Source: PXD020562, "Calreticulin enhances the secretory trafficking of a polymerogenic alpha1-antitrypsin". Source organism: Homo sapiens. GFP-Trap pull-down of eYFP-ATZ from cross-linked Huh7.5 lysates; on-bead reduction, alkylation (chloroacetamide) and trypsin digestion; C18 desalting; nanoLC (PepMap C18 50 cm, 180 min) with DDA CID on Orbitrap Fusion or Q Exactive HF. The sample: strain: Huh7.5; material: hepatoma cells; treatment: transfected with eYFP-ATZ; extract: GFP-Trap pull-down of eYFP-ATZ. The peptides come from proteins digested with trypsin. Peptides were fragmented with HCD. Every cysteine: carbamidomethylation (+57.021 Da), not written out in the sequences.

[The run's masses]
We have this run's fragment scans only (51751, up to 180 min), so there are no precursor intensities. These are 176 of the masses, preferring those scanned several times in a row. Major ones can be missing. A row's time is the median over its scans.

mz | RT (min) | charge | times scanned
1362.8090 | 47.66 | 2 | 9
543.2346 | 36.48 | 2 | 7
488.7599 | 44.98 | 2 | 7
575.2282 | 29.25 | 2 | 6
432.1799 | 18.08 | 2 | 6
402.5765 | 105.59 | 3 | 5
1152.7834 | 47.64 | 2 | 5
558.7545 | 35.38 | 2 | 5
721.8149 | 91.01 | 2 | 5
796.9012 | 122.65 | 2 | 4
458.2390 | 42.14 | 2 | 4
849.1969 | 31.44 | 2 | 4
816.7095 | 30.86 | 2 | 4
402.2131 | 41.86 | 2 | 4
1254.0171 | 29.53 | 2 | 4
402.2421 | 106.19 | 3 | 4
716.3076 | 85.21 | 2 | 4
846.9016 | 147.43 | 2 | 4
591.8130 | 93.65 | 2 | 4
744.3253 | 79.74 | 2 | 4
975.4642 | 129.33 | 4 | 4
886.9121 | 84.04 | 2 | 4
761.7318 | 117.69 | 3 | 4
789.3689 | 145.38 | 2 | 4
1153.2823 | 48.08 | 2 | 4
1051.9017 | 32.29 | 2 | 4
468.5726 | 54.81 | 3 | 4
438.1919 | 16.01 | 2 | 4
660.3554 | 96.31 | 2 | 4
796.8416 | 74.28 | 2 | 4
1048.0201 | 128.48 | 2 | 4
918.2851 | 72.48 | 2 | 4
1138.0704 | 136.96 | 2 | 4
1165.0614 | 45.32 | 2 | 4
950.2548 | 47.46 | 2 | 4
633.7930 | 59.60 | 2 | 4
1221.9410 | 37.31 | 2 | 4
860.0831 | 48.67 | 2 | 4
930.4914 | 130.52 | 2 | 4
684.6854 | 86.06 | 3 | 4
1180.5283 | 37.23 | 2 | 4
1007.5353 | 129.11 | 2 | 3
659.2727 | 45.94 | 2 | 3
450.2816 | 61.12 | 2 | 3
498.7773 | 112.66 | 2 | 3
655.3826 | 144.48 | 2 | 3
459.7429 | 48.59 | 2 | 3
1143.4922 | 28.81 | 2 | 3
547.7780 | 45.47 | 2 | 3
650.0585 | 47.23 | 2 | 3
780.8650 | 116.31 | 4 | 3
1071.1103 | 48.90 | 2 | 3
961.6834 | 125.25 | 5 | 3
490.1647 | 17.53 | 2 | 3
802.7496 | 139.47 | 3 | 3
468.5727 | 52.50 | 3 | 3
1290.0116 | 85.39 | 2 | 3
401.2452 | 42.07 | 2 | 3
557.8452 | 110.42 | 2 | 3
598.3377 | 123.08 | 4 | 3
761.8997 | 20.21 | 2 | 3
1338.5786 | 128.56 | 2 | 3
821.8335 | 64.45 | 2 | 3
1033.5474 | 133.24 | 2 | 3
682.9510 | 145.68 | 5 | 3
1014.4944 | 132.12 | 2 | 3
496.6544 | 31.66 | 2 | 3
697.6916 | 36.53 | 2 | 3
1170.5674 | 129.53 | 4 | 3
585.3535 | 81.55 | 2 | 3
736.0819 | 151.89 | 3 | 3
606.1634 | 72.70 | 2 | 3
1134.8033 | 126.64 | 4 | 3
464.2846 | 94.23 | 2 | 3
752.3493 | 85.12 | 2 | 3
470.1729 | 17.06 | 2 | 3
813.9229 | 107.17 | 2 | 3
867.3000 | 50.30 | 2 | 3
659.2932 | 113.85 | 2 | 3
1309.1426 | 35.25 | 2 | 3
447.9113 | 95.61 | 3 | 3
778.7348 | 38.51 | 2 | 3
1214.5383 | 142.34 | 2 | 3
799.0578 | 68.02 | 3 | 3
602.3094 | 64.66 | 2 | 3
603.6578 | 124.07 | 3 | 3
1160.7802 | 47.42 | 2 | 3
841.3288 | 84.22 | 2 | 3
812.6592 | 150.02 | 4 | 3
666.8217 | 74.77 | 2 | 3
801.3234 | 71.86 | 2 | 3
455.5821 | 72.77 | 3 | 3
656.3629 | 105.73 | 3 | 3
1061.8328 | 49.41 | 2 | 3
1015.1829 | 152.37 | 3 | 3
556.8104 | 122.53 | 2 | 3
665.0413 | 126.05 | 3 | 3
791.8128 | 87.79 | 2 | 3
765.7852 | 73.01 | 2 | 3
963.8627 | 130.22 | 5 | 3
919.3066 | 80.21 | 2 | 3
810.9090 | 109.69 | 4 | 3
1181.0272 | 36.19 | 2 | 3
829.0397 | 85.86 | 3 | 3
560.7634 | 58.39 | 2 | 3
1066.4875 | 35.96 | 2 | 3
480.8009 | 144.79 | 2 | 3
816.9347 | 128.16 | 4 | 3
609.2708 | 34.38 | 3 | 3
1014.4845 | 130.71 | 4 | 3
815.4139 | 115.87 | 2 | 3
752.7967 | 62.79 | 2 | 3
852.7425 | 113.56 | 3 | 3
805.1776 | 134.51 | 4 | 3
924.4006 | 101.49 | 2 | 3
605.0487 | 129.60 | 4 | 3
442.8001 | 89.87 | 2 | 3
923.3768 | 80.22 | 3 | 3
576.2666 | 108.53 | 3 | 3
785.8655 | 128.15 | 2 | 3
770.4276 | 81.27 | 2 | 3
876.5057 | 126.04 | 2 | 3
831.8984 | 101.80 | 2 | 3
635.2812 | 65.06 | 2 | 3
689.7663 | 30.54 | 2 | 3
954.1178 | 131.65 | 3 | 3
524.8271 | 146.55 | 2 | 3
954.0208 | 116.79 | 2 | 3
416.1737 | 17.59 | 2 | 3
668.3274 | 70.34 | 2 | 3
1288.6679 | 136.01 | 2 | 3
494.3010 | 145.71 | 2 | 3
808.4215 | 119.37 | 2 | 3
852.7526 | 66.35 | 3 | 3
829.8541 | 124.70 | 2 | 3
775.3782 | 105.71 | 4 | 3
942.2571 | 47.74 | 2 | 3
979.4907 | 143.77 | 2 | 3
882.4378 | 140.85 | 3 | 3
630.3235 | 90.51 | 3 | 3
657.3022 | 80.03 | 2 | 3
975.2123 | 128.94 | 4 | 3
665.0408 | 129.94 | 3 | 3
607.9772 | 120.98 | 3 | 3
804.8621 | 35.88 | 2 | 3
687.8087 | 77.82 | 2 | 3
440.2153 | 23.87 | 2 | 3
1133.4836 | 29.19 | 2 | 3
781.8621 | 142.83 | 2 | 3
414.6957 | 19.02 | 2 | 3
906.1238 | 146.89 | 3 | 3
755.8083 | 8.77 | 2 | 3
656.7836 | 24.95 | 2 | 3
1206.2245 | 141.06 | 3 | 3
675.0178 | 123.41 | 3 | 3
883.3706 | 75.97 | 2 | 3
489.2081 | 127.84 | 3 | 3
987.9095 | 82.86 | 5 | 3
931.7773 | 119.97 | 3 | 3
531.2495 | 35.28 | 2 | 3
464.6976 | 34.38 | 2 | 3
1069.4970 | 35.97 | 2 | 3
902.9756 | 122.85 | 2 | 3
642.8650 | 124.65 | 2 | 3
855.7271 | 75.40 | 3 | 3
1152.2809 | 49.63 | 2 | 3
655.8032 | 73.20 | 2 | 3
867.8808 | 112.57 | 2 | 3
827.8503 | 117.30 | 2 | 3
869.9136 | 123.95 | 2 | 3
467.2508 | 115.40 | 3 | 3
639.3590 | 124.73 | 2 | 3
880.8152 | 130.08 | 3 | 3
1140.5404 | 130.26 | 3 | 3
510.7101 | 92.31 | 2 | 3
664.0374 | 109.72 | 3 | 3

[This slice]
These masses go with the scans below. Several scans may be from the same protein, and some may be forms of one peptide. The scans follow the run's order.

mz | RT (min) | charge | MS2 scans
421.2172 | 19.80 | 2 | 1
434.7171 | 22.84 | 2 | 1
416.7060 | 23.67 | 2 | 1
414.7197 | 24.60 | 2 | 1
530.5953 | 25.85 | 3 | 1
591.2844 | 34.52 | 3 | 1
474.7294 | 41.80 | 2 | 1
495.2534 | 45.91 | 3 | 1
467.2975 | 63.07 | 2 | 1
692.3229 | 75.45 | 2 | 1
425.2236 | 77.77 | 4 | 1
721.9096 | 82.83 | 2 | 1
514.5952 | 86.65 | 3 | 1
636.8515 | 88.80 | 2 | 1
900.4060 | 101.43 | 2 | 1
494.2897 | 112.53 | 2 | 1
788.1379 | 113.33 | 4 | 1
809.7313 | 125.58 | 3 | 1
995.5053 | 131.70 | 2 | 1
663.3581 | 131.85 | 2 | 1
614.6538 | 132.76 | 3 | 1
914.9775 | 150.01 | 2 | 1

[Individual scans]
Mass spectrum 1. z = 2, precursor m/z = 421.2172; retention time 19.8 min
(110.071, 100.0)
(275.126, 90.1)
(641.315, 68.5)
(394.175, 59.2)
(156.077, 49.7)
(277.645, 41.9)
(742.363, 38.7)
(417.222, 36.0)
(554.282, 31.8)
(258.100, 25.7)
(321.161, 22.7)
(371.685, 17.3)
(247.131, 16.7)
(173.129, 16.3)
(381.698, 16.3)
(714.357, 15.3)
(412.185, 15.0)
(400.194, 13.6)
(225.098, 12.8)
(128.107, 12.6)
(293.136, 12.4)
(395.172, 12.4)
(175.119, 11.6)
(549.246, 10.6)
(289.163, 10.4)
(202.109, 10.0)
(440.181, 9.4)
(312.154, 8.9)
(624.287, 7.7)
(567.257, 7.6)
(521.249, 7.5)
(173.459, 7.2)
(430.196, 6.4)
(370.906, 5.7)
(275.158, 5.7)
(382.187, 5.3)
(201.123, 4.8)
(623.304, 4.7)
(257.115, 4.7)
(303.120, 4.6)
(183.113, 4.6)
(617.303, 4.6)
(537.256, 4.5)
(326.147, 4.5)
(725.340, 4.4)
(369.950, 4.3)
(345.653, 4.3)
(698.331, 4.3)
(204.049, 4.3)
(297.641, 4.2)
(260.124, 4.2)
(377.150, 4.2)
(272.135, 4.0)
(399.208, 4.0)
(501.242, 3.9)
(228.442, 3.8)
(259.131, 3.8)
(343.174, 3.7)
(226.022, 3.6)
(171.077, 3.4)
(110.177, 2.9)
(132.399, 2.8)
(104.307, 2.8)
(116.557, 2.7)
Rank 1: VTSHQNR
Confidence: 0.99
Protein: Ubiquitin-like modifier-activating enzyme 1 (UBA1, P22314)
Ion assignments: y1 (175.119); y2 (289.163); y3 (417.222); y4 (554.282); y4++ (277.645); y5 (641.315); y5++ (321.161); y6 (742.363); y6++ (371.685); b2 (201.123); y2-NH3 (272.135); y3-NH3 (400.194); y4-NH3 (537.256); y5-H2O (623.304); y5-NH3 (624.287); y5-H2O++ (312.154); y6-NH3 (725.340); b2-H2O (183.113); a2 (173.129); int(SH) (225.098); int(TSH) (326.147); imm H (110.071)

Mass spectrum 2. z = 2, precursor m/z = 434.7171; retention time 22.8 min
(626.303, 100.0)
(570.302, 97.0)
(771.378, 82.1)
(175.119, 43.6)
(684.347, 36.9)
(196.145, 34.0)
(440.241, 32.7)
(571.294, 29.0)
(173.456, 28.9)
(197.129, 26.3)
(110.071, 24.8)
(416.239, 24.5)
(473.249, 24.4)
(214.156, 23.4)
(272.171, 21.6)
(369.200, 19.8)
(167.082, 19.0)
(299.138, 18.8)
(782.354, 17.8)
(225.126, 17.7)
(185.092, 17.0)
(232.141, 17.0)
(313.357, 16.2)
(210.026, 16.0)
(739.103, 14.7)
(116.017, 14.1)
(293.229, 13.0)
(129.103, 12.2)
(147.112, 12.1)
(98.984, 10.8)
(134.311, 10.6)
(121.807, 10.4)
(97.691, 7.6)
Rank 1: PSNPSNPR
Confidence: 0.99
Protein: Peptidyl-prolyl cis-trans isomerase D (PPID, Q08752)
Ion assignments: y1 (175.119); y2 (272.171); y4 (473.249); y5 (570.302); y6 (684.347); y7 (771.378); b2 (185.092); b3 (299.138); b2-H2O (167.082)

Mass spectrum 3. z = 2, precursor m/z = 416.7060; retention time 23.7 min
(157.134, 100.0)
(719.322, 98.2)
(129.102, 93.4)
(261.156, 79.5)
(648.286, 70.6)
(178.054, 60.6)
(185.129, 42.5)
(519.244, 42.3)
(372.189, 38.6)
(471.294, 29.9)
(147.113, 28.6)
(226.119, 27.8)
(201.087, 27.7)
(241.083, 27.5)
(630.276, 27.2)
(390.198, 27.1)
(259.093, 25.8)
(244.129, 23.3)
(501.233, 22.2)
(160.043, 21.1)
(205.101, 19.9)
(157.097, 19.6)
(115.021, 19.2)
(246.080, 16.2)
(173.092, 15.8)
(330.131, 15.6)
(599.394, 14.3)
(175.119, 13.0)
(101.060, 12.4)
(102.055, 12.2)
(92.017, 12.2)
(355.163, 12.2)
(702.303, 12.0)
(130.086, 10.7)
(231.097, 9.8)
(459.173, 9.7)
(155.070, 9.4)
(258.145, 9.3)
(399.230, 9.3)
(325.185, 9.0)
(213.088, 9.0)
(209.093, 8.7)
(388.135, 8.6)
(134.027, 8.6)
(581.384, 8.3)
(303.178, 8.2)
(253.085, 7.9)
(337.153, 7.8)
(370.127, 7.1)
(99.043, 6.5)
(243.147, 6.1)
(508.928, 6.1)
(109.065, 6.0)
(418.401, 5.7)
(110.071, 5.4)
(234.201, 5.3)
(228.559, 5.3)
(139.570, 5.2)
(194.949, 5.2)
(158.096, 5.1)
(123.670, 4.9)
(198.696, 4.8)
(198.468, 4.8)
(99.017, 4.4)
Rank 1: LAEEENK
Confidence: 0.99
Protein: Peptidyl-prolyl cis-trans isomerase FKBP4 (FKBP4, Q02790)
Ion assignments: y1 (147.113); y2 (261.156); y3 (390.198); y4 (519.244); y5 (648.286); y6 (719.322); b2 (185.129); y1-H2O (129.102); y1-NH3 (130.086); y2-H2O (243.147); y2-NH3 (244.129); y3-H2O (372.189); y4-H2O (501.233); y5-H2O (630.276); y6-NH3 (702.303); a2 (157.134); int(AE-CO) (173.092); int(AE) (201.087); int(EE-CO) (231.097); int(EE-H2O) (241.083); int(EE) (259.093); int(AEE) (330.131); int(EEE-H2O) (370.127); int(EEE) (388.135); int(AEEE) (459.173); imm E (102.055)

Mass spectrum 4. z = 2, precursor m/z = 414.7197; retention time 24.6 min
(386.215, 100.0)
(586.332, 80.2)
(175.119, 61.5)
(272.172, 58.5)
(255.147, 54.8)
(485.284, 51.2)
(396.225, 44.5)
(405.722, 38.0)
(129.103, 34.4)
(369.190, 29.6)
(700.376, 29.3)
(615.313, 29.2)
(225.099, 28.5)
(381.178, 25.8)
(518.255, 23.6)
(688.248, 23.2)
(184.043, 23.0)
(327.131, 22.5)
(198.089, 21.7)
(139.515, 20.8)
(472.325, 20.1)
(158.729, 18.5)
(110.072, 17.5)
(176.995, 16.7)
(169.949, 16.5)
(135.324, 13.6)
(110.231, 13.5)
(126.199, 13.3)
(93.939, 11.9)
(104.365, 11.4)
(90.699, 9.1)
Rank 1: QNTVNPR
Confidence: 0.99
Protein: Elongator complex protein 2 (ELP2, Q6IA86)
Ion assignments: y1 (175.119); y2 (272.172); y3 (386.215); y4 (485.284); y5 (586.332); y6 (700.376); y2-NH3 (255.147); y3-NH3 (369.190); b2-H2O (225.099); b3-NH3 (327.131)

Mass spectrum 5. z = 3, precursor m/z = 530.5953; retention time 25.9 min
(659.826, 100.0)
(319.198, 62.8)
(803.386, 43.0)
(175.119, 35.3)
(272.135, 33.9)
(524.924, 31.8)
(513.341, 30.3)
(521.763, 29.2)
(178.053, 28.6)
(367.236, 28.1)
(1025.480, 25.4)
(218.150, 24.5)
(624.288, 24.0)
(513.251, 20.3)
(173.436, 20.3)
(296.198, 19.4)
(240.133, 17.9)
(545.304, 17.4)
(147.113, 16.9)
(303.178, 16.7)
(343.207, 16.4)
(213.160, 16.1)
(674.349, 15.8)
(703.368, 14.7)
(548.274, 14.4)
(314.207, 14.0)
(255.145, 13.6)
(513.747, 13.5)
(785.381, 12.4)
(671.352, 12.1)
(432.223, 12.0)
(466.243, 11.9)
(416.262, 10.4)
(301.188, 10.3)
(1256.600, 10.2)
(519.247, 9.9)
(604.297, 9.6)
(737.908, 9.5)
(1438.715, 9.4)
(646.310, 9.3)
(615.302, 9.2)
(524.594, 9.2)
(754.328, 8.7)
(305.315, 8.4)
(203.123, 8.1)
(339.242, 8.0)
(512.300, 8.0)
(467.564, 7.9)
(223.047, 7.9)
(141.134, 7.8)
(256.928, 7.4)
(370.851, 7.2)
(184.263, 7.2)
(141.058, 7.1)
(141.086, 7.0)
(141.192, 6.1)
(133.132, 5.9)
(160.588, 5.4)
Rank 1: RDHRPPCAQEAPR
Confidence: 0.90
Protein: Sequestosome-1 (SQSTM1, Q13501)
Ion assignments: y1 (175.119); y3 (343.207); y6 (671.352); y9 (1025.480); y9++ (513.251); y11++ (659.826); b2 (272.135); b10++ (624.288); y2-NH3 (255.145); b4-NH3 (548.274); parent-H2O+++ (524.594); parent-NH3+++ (524.924)

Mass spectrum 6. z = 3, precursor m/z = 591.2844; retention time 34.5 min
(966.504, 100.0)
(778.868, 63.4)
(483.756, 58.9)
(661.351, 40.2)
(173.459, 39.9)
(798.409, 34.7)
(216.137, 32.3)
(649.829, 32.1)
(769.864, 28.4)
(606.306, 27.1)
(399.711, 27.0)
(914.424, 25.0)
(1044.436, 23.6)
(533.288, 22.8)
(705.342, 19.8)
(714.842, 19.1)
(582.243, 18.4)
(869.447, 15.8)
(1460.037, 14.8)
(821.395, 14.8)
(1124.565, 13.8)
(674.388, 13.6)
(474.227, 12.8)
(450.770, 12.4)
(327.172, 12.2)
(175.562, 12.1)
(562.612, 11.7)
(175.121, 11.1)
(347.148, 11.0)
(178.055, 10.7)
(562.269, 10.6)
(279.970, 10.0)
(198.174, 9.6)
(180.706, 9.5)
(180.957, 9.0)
Rank 1: SKEESSGTPAHQMNLR
Confidence: 0.99
Protein: Fermitin family homolog 2 (FERMT2, Q96AC1)
Ion assignments: y1 (175.121); y4 (533.288); y5 (661.351); y6 (798.409); y6++ (399.711); y7 (869.447); y8 (966.504); y8++ (483.756); y10 (1124.565); y11++ (606.306); y12++ (649.829); y14++ (778.868); b2 (216.137); b4 (474.227); y13-H2O++ (705.342); y14-H2O++ (769.864); b3-H2O (327.172)

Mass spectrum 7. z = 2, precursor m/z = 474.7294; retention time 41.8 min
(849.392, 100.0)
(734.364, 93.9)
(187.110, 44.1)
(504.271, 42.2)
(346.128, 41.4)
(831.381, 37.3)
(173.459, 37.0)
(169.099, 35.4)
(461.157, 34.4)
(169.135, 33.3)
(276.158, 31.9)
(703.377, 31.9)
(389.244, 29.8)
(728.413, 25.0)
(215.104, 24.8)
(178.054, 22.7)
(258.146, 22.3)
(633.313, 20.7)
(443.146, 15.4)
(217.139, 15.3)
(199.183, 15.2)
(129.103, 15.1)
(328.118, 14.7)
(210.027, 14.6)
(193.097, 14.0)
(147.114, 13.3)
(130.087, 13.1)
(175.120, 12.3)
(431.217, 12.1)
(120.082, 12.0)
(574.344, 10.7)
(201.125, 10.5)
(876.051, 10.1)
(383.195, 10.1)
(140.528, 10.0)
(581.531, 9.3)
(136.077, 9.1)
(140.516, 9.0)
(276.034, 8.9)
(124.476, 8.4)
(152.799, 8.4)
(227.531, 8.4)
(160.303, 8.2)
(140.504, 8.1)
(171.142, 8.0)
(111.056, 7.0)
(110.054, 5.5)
Rank 1: VDTEDIEK
Confidence: 0.99
Protein: SUMO-activating enzyme subunit 1 (SAE1, Q9UBE0)
Ion assignments: y1 (147.114); y2 (276.158); y3 (389.244); y4 (504.271); y5 (633.313); y6 (734.364); y7 (849.392); b2 (215.104); y1-H2O (129.103); y1-NH3 (130.087); y2-H2O (258.146); y7-H2O (831.381); a2 (187.110); int(DTE-H2O) (328.118); int(DTE) (346.128); int(DTED) (461.157)

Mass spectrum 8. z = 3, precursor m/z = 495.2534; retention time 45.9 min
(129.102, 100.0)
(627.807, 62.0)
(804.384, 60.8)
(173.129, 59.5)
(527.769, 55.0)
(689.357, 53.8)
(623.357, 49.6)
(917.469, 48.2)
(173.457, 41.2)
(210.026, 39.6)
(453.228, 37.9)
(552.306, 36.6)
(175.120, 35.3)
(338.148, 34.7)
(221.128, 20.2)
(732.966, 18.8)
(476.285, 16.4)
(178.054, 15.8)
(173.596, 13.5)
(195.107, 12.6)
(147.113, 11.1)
Rank 1: TKAEHLDHVMFR
Confidence: 0.99
Protein: Phosphoacetylglucosamine mutase (PGM3, O95394)
Ion assignments: y1 (175.120); y3 (453.228); y5 (689.357); y6 (804.384); y7 (917.469); y8++ (527.769); y10++ (627.807); int(AEH) (338.148)

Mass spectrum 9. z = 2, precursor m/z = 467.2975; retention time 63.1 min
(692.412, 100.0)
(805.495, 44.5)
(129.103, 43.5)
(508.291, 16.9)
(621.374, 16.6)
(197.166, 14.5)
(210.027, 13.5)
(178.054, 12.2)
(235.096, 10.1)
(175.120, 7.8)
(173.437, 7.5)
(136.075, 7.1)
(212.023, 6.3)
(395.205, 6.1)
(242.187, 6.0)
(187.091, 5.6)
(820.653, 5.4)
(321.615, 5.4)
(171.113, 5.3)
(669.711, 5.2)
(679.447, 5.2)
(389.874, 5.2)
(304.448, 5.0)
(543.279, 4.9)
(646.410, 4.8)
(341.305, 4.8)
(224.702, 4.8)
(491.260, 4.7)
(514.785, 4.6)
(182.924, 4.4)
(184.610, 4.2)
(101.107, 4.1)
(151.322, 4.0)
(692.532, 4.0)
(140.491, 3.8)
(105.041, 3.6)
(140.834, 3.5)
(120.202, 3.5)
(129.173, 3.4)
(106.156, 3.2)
Rank 1: KIAILGYR
Confidence: 0.99
Protein: GTP-binding protein Rheb (RHEB, Q15382)
Ion assignments: y1 (175.120); y3 (395.205); y4 (508.291); y5 (621.374); y6 (692.412); y7 (805.495); b2 (242.187); y4-NH3 (491.260); a1 (101.107); int(LG) (171.113); imm Y (136.075)

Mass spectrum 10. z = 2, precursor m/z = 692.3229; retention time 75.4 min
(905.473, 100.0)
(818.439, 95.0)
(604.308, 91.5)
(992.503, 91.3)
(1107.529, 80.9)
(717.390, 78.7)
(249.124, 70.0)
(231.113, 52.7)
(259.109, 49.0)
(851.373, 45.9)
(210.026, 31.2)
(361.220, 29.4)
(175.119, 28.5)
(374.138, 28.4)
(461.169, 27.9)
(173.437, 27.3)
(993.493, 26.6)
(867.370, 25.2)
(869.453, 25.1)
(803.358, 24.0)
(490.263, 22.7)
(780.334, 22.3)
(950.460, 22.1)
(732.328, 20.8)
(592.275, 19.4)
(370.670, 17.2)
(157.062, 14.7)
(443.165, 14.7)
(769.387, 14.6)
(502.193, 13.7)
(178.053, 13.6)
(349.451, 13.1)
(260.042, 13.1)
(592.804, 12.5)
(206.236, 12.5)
Rank 1: EFDSSTLNESVR
Confidence: 0.99
Protein: Protein YIPF6 (YIPF6, Q96EC8)
Ion assignments: y1 (175.119); y3 (361.220); y4 (490.263); y5 (604.308); y6 (717.390); y7 (818.439); y8 (905.473); y9 (992.503); y10 (1107.529); b2-H2O (259.109); b3-H2O (374.138); b4-H2O (461.169); a2 (249.124)

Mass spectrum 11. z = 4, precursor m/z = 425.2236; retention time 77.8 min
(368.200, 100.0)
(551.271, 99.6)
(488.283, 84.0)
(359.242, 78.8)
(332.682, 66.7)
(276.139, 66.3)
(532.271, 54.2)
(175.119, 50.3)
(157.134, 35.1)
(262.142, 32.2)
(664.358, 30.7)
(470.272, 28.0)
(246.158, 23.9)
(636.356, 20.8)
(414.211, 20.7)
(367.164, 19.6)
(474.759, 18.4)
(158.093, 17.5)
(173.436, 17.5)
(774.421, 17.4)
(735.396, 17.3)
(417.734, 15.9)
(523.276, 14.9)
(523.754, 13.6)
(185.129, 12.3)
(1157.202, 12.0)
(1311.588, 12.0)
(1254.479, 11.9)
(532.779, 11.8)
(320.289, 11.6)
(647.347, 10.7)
Rank 1: RGEAHLAVNDFELAR
Confidence: 0.99
Protein: Peptidyl-prolyl cis-trans isomerase FKBP4 (FKBP4, Q02790)
Ion assignments: y1 (175.119); y2 (246.158); y3 (359.242); y4 (488.283); b4 (414.211); b5 (551.271); b5++ (276.139); b6 (664.358); b6++ (332.682); b7 (735.396); b7++ (368.200); b8++ (417.734); b9++ (474.759); b10++ (532.271); y1-NH3 (158.093); y4-H2O (470.272); b10-NH3++ (523.754); a5 (523.276); int(LA-CO) (157.134); int(LA) (185.129)

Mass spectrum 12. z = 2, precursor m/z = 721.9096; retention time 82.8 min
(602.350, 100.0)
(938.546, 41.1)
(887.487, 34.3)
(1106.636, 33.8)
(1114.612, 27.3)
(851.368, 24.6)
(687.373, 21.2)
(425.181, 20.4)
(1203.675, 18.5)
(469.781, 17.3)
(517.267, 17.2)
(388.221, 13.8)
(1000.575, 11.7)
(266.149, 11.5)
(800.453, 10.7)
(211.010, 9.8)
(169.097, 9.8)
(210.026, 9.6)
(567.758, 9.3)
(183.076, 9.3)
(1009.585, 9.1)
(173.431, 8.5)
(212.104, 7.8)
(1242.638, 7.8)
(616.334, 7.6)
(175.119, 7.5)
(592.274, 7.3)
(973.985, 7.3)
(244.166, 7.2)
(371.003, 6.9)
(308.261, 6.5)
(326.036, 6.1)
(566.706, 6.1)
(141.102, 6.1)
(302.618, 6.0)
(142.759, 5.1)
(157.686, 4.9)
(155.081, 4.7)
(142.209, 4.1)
Rank 1: not identified

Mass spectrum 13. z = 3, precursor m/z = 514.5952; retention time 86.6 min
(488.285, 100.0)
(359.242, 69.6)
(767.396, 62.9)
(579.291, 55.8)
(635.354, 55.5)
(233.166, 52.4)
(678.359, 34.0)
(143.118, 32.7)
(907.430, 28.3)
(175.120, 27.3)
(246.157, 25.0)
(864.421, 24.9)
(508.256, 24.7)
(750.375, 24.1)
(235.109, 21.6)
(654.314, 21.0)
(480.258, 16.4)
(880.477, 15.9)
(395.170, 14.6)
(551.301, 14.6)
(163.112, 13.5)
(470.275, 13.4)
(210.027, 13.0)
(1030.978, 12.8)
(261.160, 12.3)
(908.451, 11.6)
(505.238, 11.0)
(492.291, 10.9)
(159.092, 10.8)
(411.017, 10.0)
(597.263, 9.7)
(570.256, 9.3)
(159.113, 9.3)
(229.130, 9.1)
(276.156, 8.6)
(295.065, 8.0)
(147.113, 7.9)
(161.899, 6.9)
Compared with scan 11, the neutral mass is about 156.10 Da lighter. The peaks in common include scan 11's y1, y2, y3 and y4. Shifted by that mass: scan 11's b5 to 395.170 (b4 here), b6 to 508.256 (b5 here), b7 to 579.291 (b6 here).
Rank 1: GEAHLAVNDFELAR
Confidence: 0.99
Protein: Peptidyl-prolyl cis-trans isomerase FKBP4 (FKBP4, Q02790)
Ion assignments: y1 (175.120); y2 (246.157); y3 (359.242); y4 (488.285); y5 (635.354); y6 (750.375); y7 (864.421); b4 (395.170); b5 (508.256); b6 (579.291); b7 (678.359); b9 (907.430); y2-NH3 (229.130); y4-H2O (470.275); a5 (480.258)

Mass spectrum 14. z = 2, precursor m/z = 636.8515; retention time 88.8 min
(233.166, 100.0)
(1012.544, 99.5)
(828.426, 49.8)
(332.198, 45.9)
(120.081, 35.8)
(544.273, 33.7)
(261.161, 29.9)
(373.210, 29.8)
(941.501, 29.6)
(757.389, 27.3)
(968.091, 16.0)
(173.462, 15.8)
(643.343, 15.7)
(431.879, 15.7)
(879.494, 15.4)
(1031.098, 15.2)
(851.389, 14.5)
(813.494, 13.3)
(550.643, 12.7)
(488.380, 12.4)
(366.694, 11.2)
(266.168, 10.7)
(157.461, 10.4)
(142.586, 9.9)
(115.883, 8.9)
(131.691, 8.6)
Rank 1: FIALANVGNPEK
Confidence: 0.99
Protein: CWF19-like protein 1 (CWF19L1, Q69YN2)
Ion assignments: y3 (373.210); y5 (544.273); y6 (643.343); y7 (757.389); y8 (828.426); y9 (941.501); y10 (1012.544); b2 (261.161); b3 (332.198); a2 (233.166); imm F (120.081)

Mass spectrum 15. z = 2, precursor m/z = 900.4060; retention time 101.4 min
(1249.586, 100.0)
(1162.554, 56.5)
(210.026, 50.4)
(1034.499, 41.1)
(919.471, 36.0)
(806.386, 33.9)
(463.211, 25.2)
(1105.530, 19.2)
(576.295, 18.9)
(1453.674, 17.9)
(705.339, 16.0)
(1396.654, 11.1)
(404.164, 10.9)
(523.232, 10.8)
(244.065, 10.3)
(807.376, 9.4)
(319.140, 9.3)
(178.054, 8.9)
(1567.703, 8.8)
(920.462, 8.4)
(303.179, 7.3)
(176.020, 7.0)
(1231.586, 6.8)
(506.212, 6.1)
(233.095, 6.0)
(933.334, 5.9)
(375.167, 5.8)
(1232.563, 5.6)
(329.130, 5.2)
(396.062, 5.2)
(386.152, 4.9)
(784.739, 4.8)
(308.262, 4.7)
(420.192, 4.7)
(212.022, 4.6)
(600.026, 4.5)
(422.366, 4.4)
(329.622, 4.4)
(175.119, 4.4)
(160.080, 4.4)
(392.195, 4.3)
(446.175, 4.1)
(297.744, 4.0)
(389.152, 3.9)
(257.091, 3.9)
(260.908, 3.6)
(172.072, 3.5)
Rank 1: MTNGFSGADLTEICQR
Confidence: 0.99
Protein: Transitional endoplasmic reticulum ATPase (VCP, P55072)
Ion assignments: y1 (175.119); y2 (303.179); y3 (463.211); y4 (576.295); y5 (705.339); y6 (806.386); y7 (919.471); y8 (1034.499); y9 (1105.530); y10 (1162.554); y11 (1249.586); y12 (1396.654); y13 (1453.674); y14 (1567.703); b2 (233.095); b4 (404.164); y11-H2O (1231.586); y11-NH3 (1232.563); b3-H2O (329.130); b4-H2O (386.152); a3 (319.140); int(NG) (172.072); int(TNGF) (420.192)

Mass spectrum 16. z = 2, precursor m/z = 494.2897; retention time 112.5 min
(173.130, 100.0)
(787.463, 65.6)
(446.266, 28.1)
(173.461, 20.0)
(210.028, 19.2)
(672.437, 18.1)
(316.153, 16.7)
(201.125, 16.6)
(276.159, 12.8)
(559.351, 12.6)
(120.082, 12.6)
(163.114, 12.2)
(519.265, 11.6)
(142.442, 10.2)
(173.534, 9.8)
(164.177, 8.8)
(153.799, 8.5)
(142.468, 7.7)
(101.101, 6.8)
Rank 1: SLDLLGLEK
Confidence: 0.99
Protein: Tyrosyl-DNA phosphodiesterase 2 (TDP2, O95551)
Ion assignments: y2 (276.159); y4 (446.266); y5 (559.351); y6 (672.437); y7 (787.463); b2 (201.125); b3 (316.153); a2 (173.130)

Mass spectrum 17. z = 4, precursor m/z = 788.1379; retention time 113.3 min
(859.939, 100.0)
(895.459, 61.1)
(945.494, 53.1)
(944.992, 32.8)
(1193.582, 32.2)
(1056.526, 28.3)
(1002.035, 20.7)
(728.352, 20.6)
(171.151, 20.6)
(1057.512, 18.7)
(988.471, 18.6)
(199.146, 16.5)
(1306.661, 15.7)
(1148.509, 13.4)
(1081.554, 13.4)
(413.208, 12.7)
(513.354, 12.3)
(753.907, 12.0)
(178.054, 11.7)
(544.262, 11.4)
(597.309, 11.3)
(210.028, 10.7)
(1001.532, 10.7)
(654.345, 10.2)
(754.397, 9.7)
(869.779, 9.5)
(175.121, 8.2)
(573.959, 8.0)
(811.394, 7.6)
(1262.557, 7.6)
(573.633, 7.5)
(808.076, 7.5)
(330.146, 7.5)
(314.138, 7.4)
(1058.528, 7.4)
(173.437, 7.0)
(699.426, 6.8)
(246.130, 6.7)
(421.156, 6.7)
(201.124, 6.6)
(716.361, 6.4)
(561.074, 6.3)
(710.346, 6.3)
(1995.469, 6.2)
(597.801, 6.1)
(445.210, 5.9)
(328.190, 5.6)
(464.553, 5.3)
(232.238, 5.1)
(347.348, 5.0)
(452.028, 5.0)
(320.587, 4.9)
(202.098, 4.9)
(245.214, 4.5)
Rank 1: not identified

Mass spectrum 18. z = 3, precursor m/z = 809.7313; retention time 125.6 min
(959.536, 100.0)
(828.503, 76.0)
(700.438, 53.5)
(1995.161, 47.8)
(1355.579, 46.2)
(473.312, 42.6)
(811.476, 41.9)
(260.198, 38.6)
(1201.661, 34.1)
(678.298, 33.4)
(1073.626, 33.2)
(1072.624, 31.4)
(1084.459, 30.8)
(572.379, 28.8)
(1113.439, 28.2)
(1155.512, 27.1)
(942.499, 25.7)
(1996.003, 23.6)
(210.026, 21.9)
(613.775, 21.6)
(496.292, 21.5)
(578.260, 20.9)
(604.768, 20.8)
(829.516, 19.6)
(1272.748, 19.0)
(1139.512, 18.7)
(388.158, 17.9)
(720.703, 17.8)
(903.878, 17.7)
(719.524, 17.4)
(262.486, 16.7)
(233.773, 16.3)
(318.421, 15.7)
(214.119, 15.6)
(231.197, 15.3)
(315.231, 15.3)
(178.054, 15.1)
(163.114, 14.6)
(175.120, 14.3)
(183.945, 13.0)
Rank 1: KNPGVGN[Deamidated]GDDEAAELMQQVNVLK
Confidence: 0.85
Other contenders: another sequence or form [0.15]
Protein: Microtubule-associated protein RP/EB family member 1 (MAPRE1, Q15691)
Ion assignments: y2 (260.198); y4 (473.312); y5 (572.379); y6 (700.438); y7 (828.503); y8 (959.536); y9 (1072.624); y10 (1201.661); b5 (496.292); b11 (1084.459); b12 (1155.512); b12++ (578.260); b13++ (613.775); b14 (1355.579); b14++ (678.298); y7-NH3 (811.476); y8-NH3 (942.499); b13-H2O++ (604.768); int(VN) (214.119); y9 isotope (1073.626)

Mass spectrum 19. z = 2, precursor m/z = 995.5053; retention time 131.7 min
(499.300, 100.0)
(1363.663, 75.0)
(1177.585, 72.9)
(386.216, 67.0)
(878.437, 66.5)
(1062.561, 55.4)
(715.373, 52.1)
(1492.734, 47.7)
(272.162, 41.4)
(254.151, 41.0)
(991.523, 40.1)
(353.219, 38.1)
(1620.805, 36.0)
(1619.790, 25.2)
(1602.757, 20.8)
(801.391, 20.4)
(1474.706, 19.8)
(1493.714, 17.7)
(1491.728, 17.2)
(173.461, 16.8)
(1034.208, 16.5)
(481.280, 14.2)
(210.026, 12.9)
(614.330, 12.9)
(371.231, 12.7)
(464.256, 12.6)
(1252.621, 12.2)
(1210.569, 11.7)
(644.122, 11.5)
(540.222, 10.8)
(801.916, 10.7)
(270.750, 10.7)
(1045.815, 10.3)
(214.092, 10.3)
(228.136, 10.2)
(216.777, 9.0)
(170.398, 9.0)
Rank 1: GLTVQQWDALYTDLPNR
Confidence: 0.99
Protein: Phosphoacetylglucosamine mutase (PGM3, O95394)
Ion assignments: y3 (386.216); y4 (499.300); y5 (614.330); y6 (715.373); y7 (878.437); y8 (991.523); y9 (1062.561); y10 (1177.585); y11 (1363.663); y13 (1619.790); b3 (272.162); b4 (371.231); b13 (1491.728); y13-NH3 (1602.757); y13-H2O++ (801.391); b3-H2O (254.151); b4-H2O (353.219); b5-H2O (481.280); b13-NH3 (1474.706); int(VQ) (228.136); y13 isotope (1620.805)

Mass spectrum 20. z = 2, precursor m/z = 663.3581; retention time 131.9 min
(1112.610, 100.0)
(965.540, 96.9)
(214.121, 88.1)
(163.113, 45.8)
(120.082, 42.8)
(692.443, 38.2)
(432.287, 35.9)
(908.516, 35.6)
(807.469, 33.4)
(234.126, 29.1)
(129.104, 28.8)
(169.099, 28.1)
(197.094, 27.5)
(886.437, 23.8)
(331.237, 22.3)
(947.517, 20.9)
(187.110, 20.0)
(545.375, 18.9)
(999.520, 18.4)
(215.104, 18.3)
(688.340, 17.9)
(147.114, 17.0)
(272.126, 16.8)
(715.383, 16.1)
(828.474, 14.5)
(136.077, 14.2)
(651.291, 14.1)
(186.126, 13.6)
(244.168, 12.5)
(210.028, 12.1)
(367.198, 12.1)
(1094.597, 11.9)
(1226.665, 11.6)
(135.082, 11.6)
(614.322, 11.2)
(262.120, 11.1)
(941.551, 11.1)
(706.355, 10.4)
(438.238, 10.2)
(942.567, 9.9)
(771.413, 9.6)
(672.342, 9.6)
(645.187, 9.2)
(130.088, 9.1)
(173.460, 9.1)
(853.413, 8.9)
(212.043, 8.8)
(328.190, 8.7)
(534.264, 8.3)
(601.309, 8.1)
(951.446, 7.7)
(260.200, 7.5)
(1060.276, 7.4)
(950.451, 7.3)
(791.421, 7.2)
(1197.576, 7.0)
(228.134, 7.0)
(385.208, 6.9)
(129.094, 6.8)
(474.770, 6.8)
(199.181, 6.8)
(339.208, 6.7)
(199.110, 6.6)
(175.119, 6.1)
Rank 1: VNFGTDFLTAIK
Confidence: 0.99
Protein: Tubulin-specific chaperone E (TBCE, Q15813)
Ion assignments: y1 (147.114); y2 (260.200); y3 (331.237); y4 (432.287); y5 (545.375); y6 (692.443); y7 (807.469); y8 (908.516); y9 (965.540); y10 (1112.610); y11 (1226.665); b2 (214.121); y1-H2O (129.104); y1-NH3 (130.088); y10-H2O (1094.597); b2-NH3 (197.094); a2 (186.126); int(NF-CO) (234.126); int(NF) (262.120); imm F (120.082)

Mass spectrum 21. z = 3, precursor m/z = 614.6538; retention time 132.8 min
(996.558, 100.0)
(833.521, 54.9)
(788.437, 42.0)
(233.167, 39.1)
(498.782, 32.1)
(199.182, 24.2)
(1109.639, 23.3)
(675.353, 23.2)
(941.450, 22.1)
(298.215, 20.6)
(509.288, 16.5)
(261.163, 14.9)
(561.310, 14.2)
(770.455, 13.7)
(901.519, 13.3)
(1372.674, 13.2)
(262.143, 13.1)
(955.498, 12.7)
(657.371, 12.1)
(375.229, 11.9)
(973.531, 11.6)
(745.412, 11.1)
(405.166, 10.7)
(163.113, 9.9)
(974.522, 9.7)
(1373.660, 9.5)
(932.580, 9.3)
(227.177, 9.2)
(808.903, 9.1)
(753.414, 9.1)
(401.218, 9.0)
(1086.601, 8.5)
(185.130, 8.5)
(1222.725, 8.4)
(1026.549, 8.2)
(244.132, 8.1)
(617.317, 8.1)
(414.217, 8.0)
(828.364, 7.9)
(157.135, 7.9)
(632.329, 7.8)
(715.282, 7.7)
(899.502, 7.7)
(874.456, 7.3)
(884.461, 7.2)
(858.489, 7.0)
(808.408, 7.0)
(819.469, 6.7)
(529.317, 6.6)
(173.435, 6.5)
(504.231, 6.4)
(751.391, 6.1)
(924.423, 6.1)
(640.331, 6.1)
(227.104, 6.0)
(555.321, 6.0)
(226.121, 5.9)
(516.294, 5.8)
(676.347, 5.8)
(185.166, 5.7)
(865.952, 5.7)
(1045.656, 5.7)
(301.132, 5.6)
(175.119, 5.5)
Rank 1: ILDK[Crotonyl]CNEIINWLDK
Confidence: 0.70
Other contenders: another sequence or form [0.30]
Protein: Heat shock cognate 71 kDa protein (HSPA8, P11142), if the peptide is right
Ion assignments: y2 (262.143); y3 (375.229); y4 (561.310); y5 (675.353); y6 (788.437); y7 (901.519); y12++ (808.408); b2 (227.177); b7 (941.450); y2-H2O (244.132); b7-NH3 (924.423); b10-H2O++ (632.329); a2 (199.182); int(INW) (414.217); y12++ isotope (808.903)

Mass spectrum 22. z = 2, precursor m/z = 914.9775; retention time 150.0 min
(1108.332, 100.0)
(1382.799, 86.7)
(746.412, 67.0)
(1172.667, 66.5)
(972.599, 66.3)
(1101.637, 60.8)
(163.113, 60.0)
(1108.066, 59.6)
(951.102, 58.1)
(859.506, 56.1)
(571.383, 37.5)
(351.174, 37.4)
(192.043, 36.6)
Rank 1: EAMDPIAELLSQLSGVR
Confidence: 0.90
Protein: E3 ubiquitin-protein ligase KCMF1 (KCMF1, Q9P0J7)
Ion assignments: y7 (746.412); y8 (859.506); y9 (972.599); y10 (1101.637); y11 (1172.667); y13 (1382.799)

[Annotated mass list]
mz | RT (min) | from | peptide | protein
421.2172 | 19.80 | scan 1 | VTSHQNR | UBA1
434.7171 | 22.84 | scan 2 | PSNPSNPR | PPID
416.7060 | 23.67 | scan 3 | LAEEENK | FKBP4
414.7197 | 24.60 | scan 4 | QNTVNPR | ELP2
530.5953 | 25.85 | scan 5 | RDHRPPCAQEAPR | SQSTM1
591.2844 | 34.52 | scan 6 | SKEESSGTPAHQMNLR | FERMT2
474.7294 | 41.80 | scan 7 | VDTEDIEK | SAE1
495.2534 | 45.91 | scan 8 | TKAEHLDHVMFR | PGM3
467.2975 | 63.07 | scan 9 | KIAILGYR | RHEB
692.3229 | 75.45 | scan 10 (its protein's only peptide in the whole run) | EFDSSTLNESVR | YIPF6 (rests on one peptide)
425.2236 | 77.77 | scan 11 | RGEAHLAVNDFELAR | FKBP4
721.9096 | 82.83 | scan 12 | no label | -
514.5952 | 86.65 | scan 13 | GEAHLAVNDFELAR | FKBP4
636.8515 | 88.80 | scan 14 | FIALANVGNPEK | CWF19L1
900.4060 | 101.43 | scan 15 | MTNGFSGADLTEICQR | VCP
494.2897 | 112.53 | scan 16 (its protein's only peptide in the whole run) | SLDLLGLEK | TDP2 (rests on one peptide)
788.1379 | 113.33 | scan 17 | no label | -
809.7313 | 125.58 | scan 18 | KNPGVGN[Deamidated]GDDEAAELMQQVNVLK | MAPRE1
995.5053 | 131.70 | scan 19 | GLTVQQWDALYTDLPNR | PGM3
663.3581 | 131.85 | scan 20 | VNFGTDFLTAIK | TBCE
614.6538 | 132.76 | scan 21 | ILDK[Crotonyl]CNEIINWLDK (uncertain) | HSPA8, if the peptide is right
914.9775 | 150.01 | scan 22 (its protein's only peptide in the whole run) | EAMDPIAELLSQLSGVR | KCMF1 (rests on one peptide)

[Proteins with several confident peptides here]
- Scans 3, 11 and 13: 3 peptides of Peptidyl-prolyl cis-trans isomerase FKBP4 (FKBP4, Q02790). These scans cover residues 359-373 and 418-424 of its 459 residues.
- Scans 8 and 19: 2 peptides of Phosphoacetylglucosamine mutase (PGM3, O95394). These scans cover residues 30-41 and 434-450 of its 542 residues.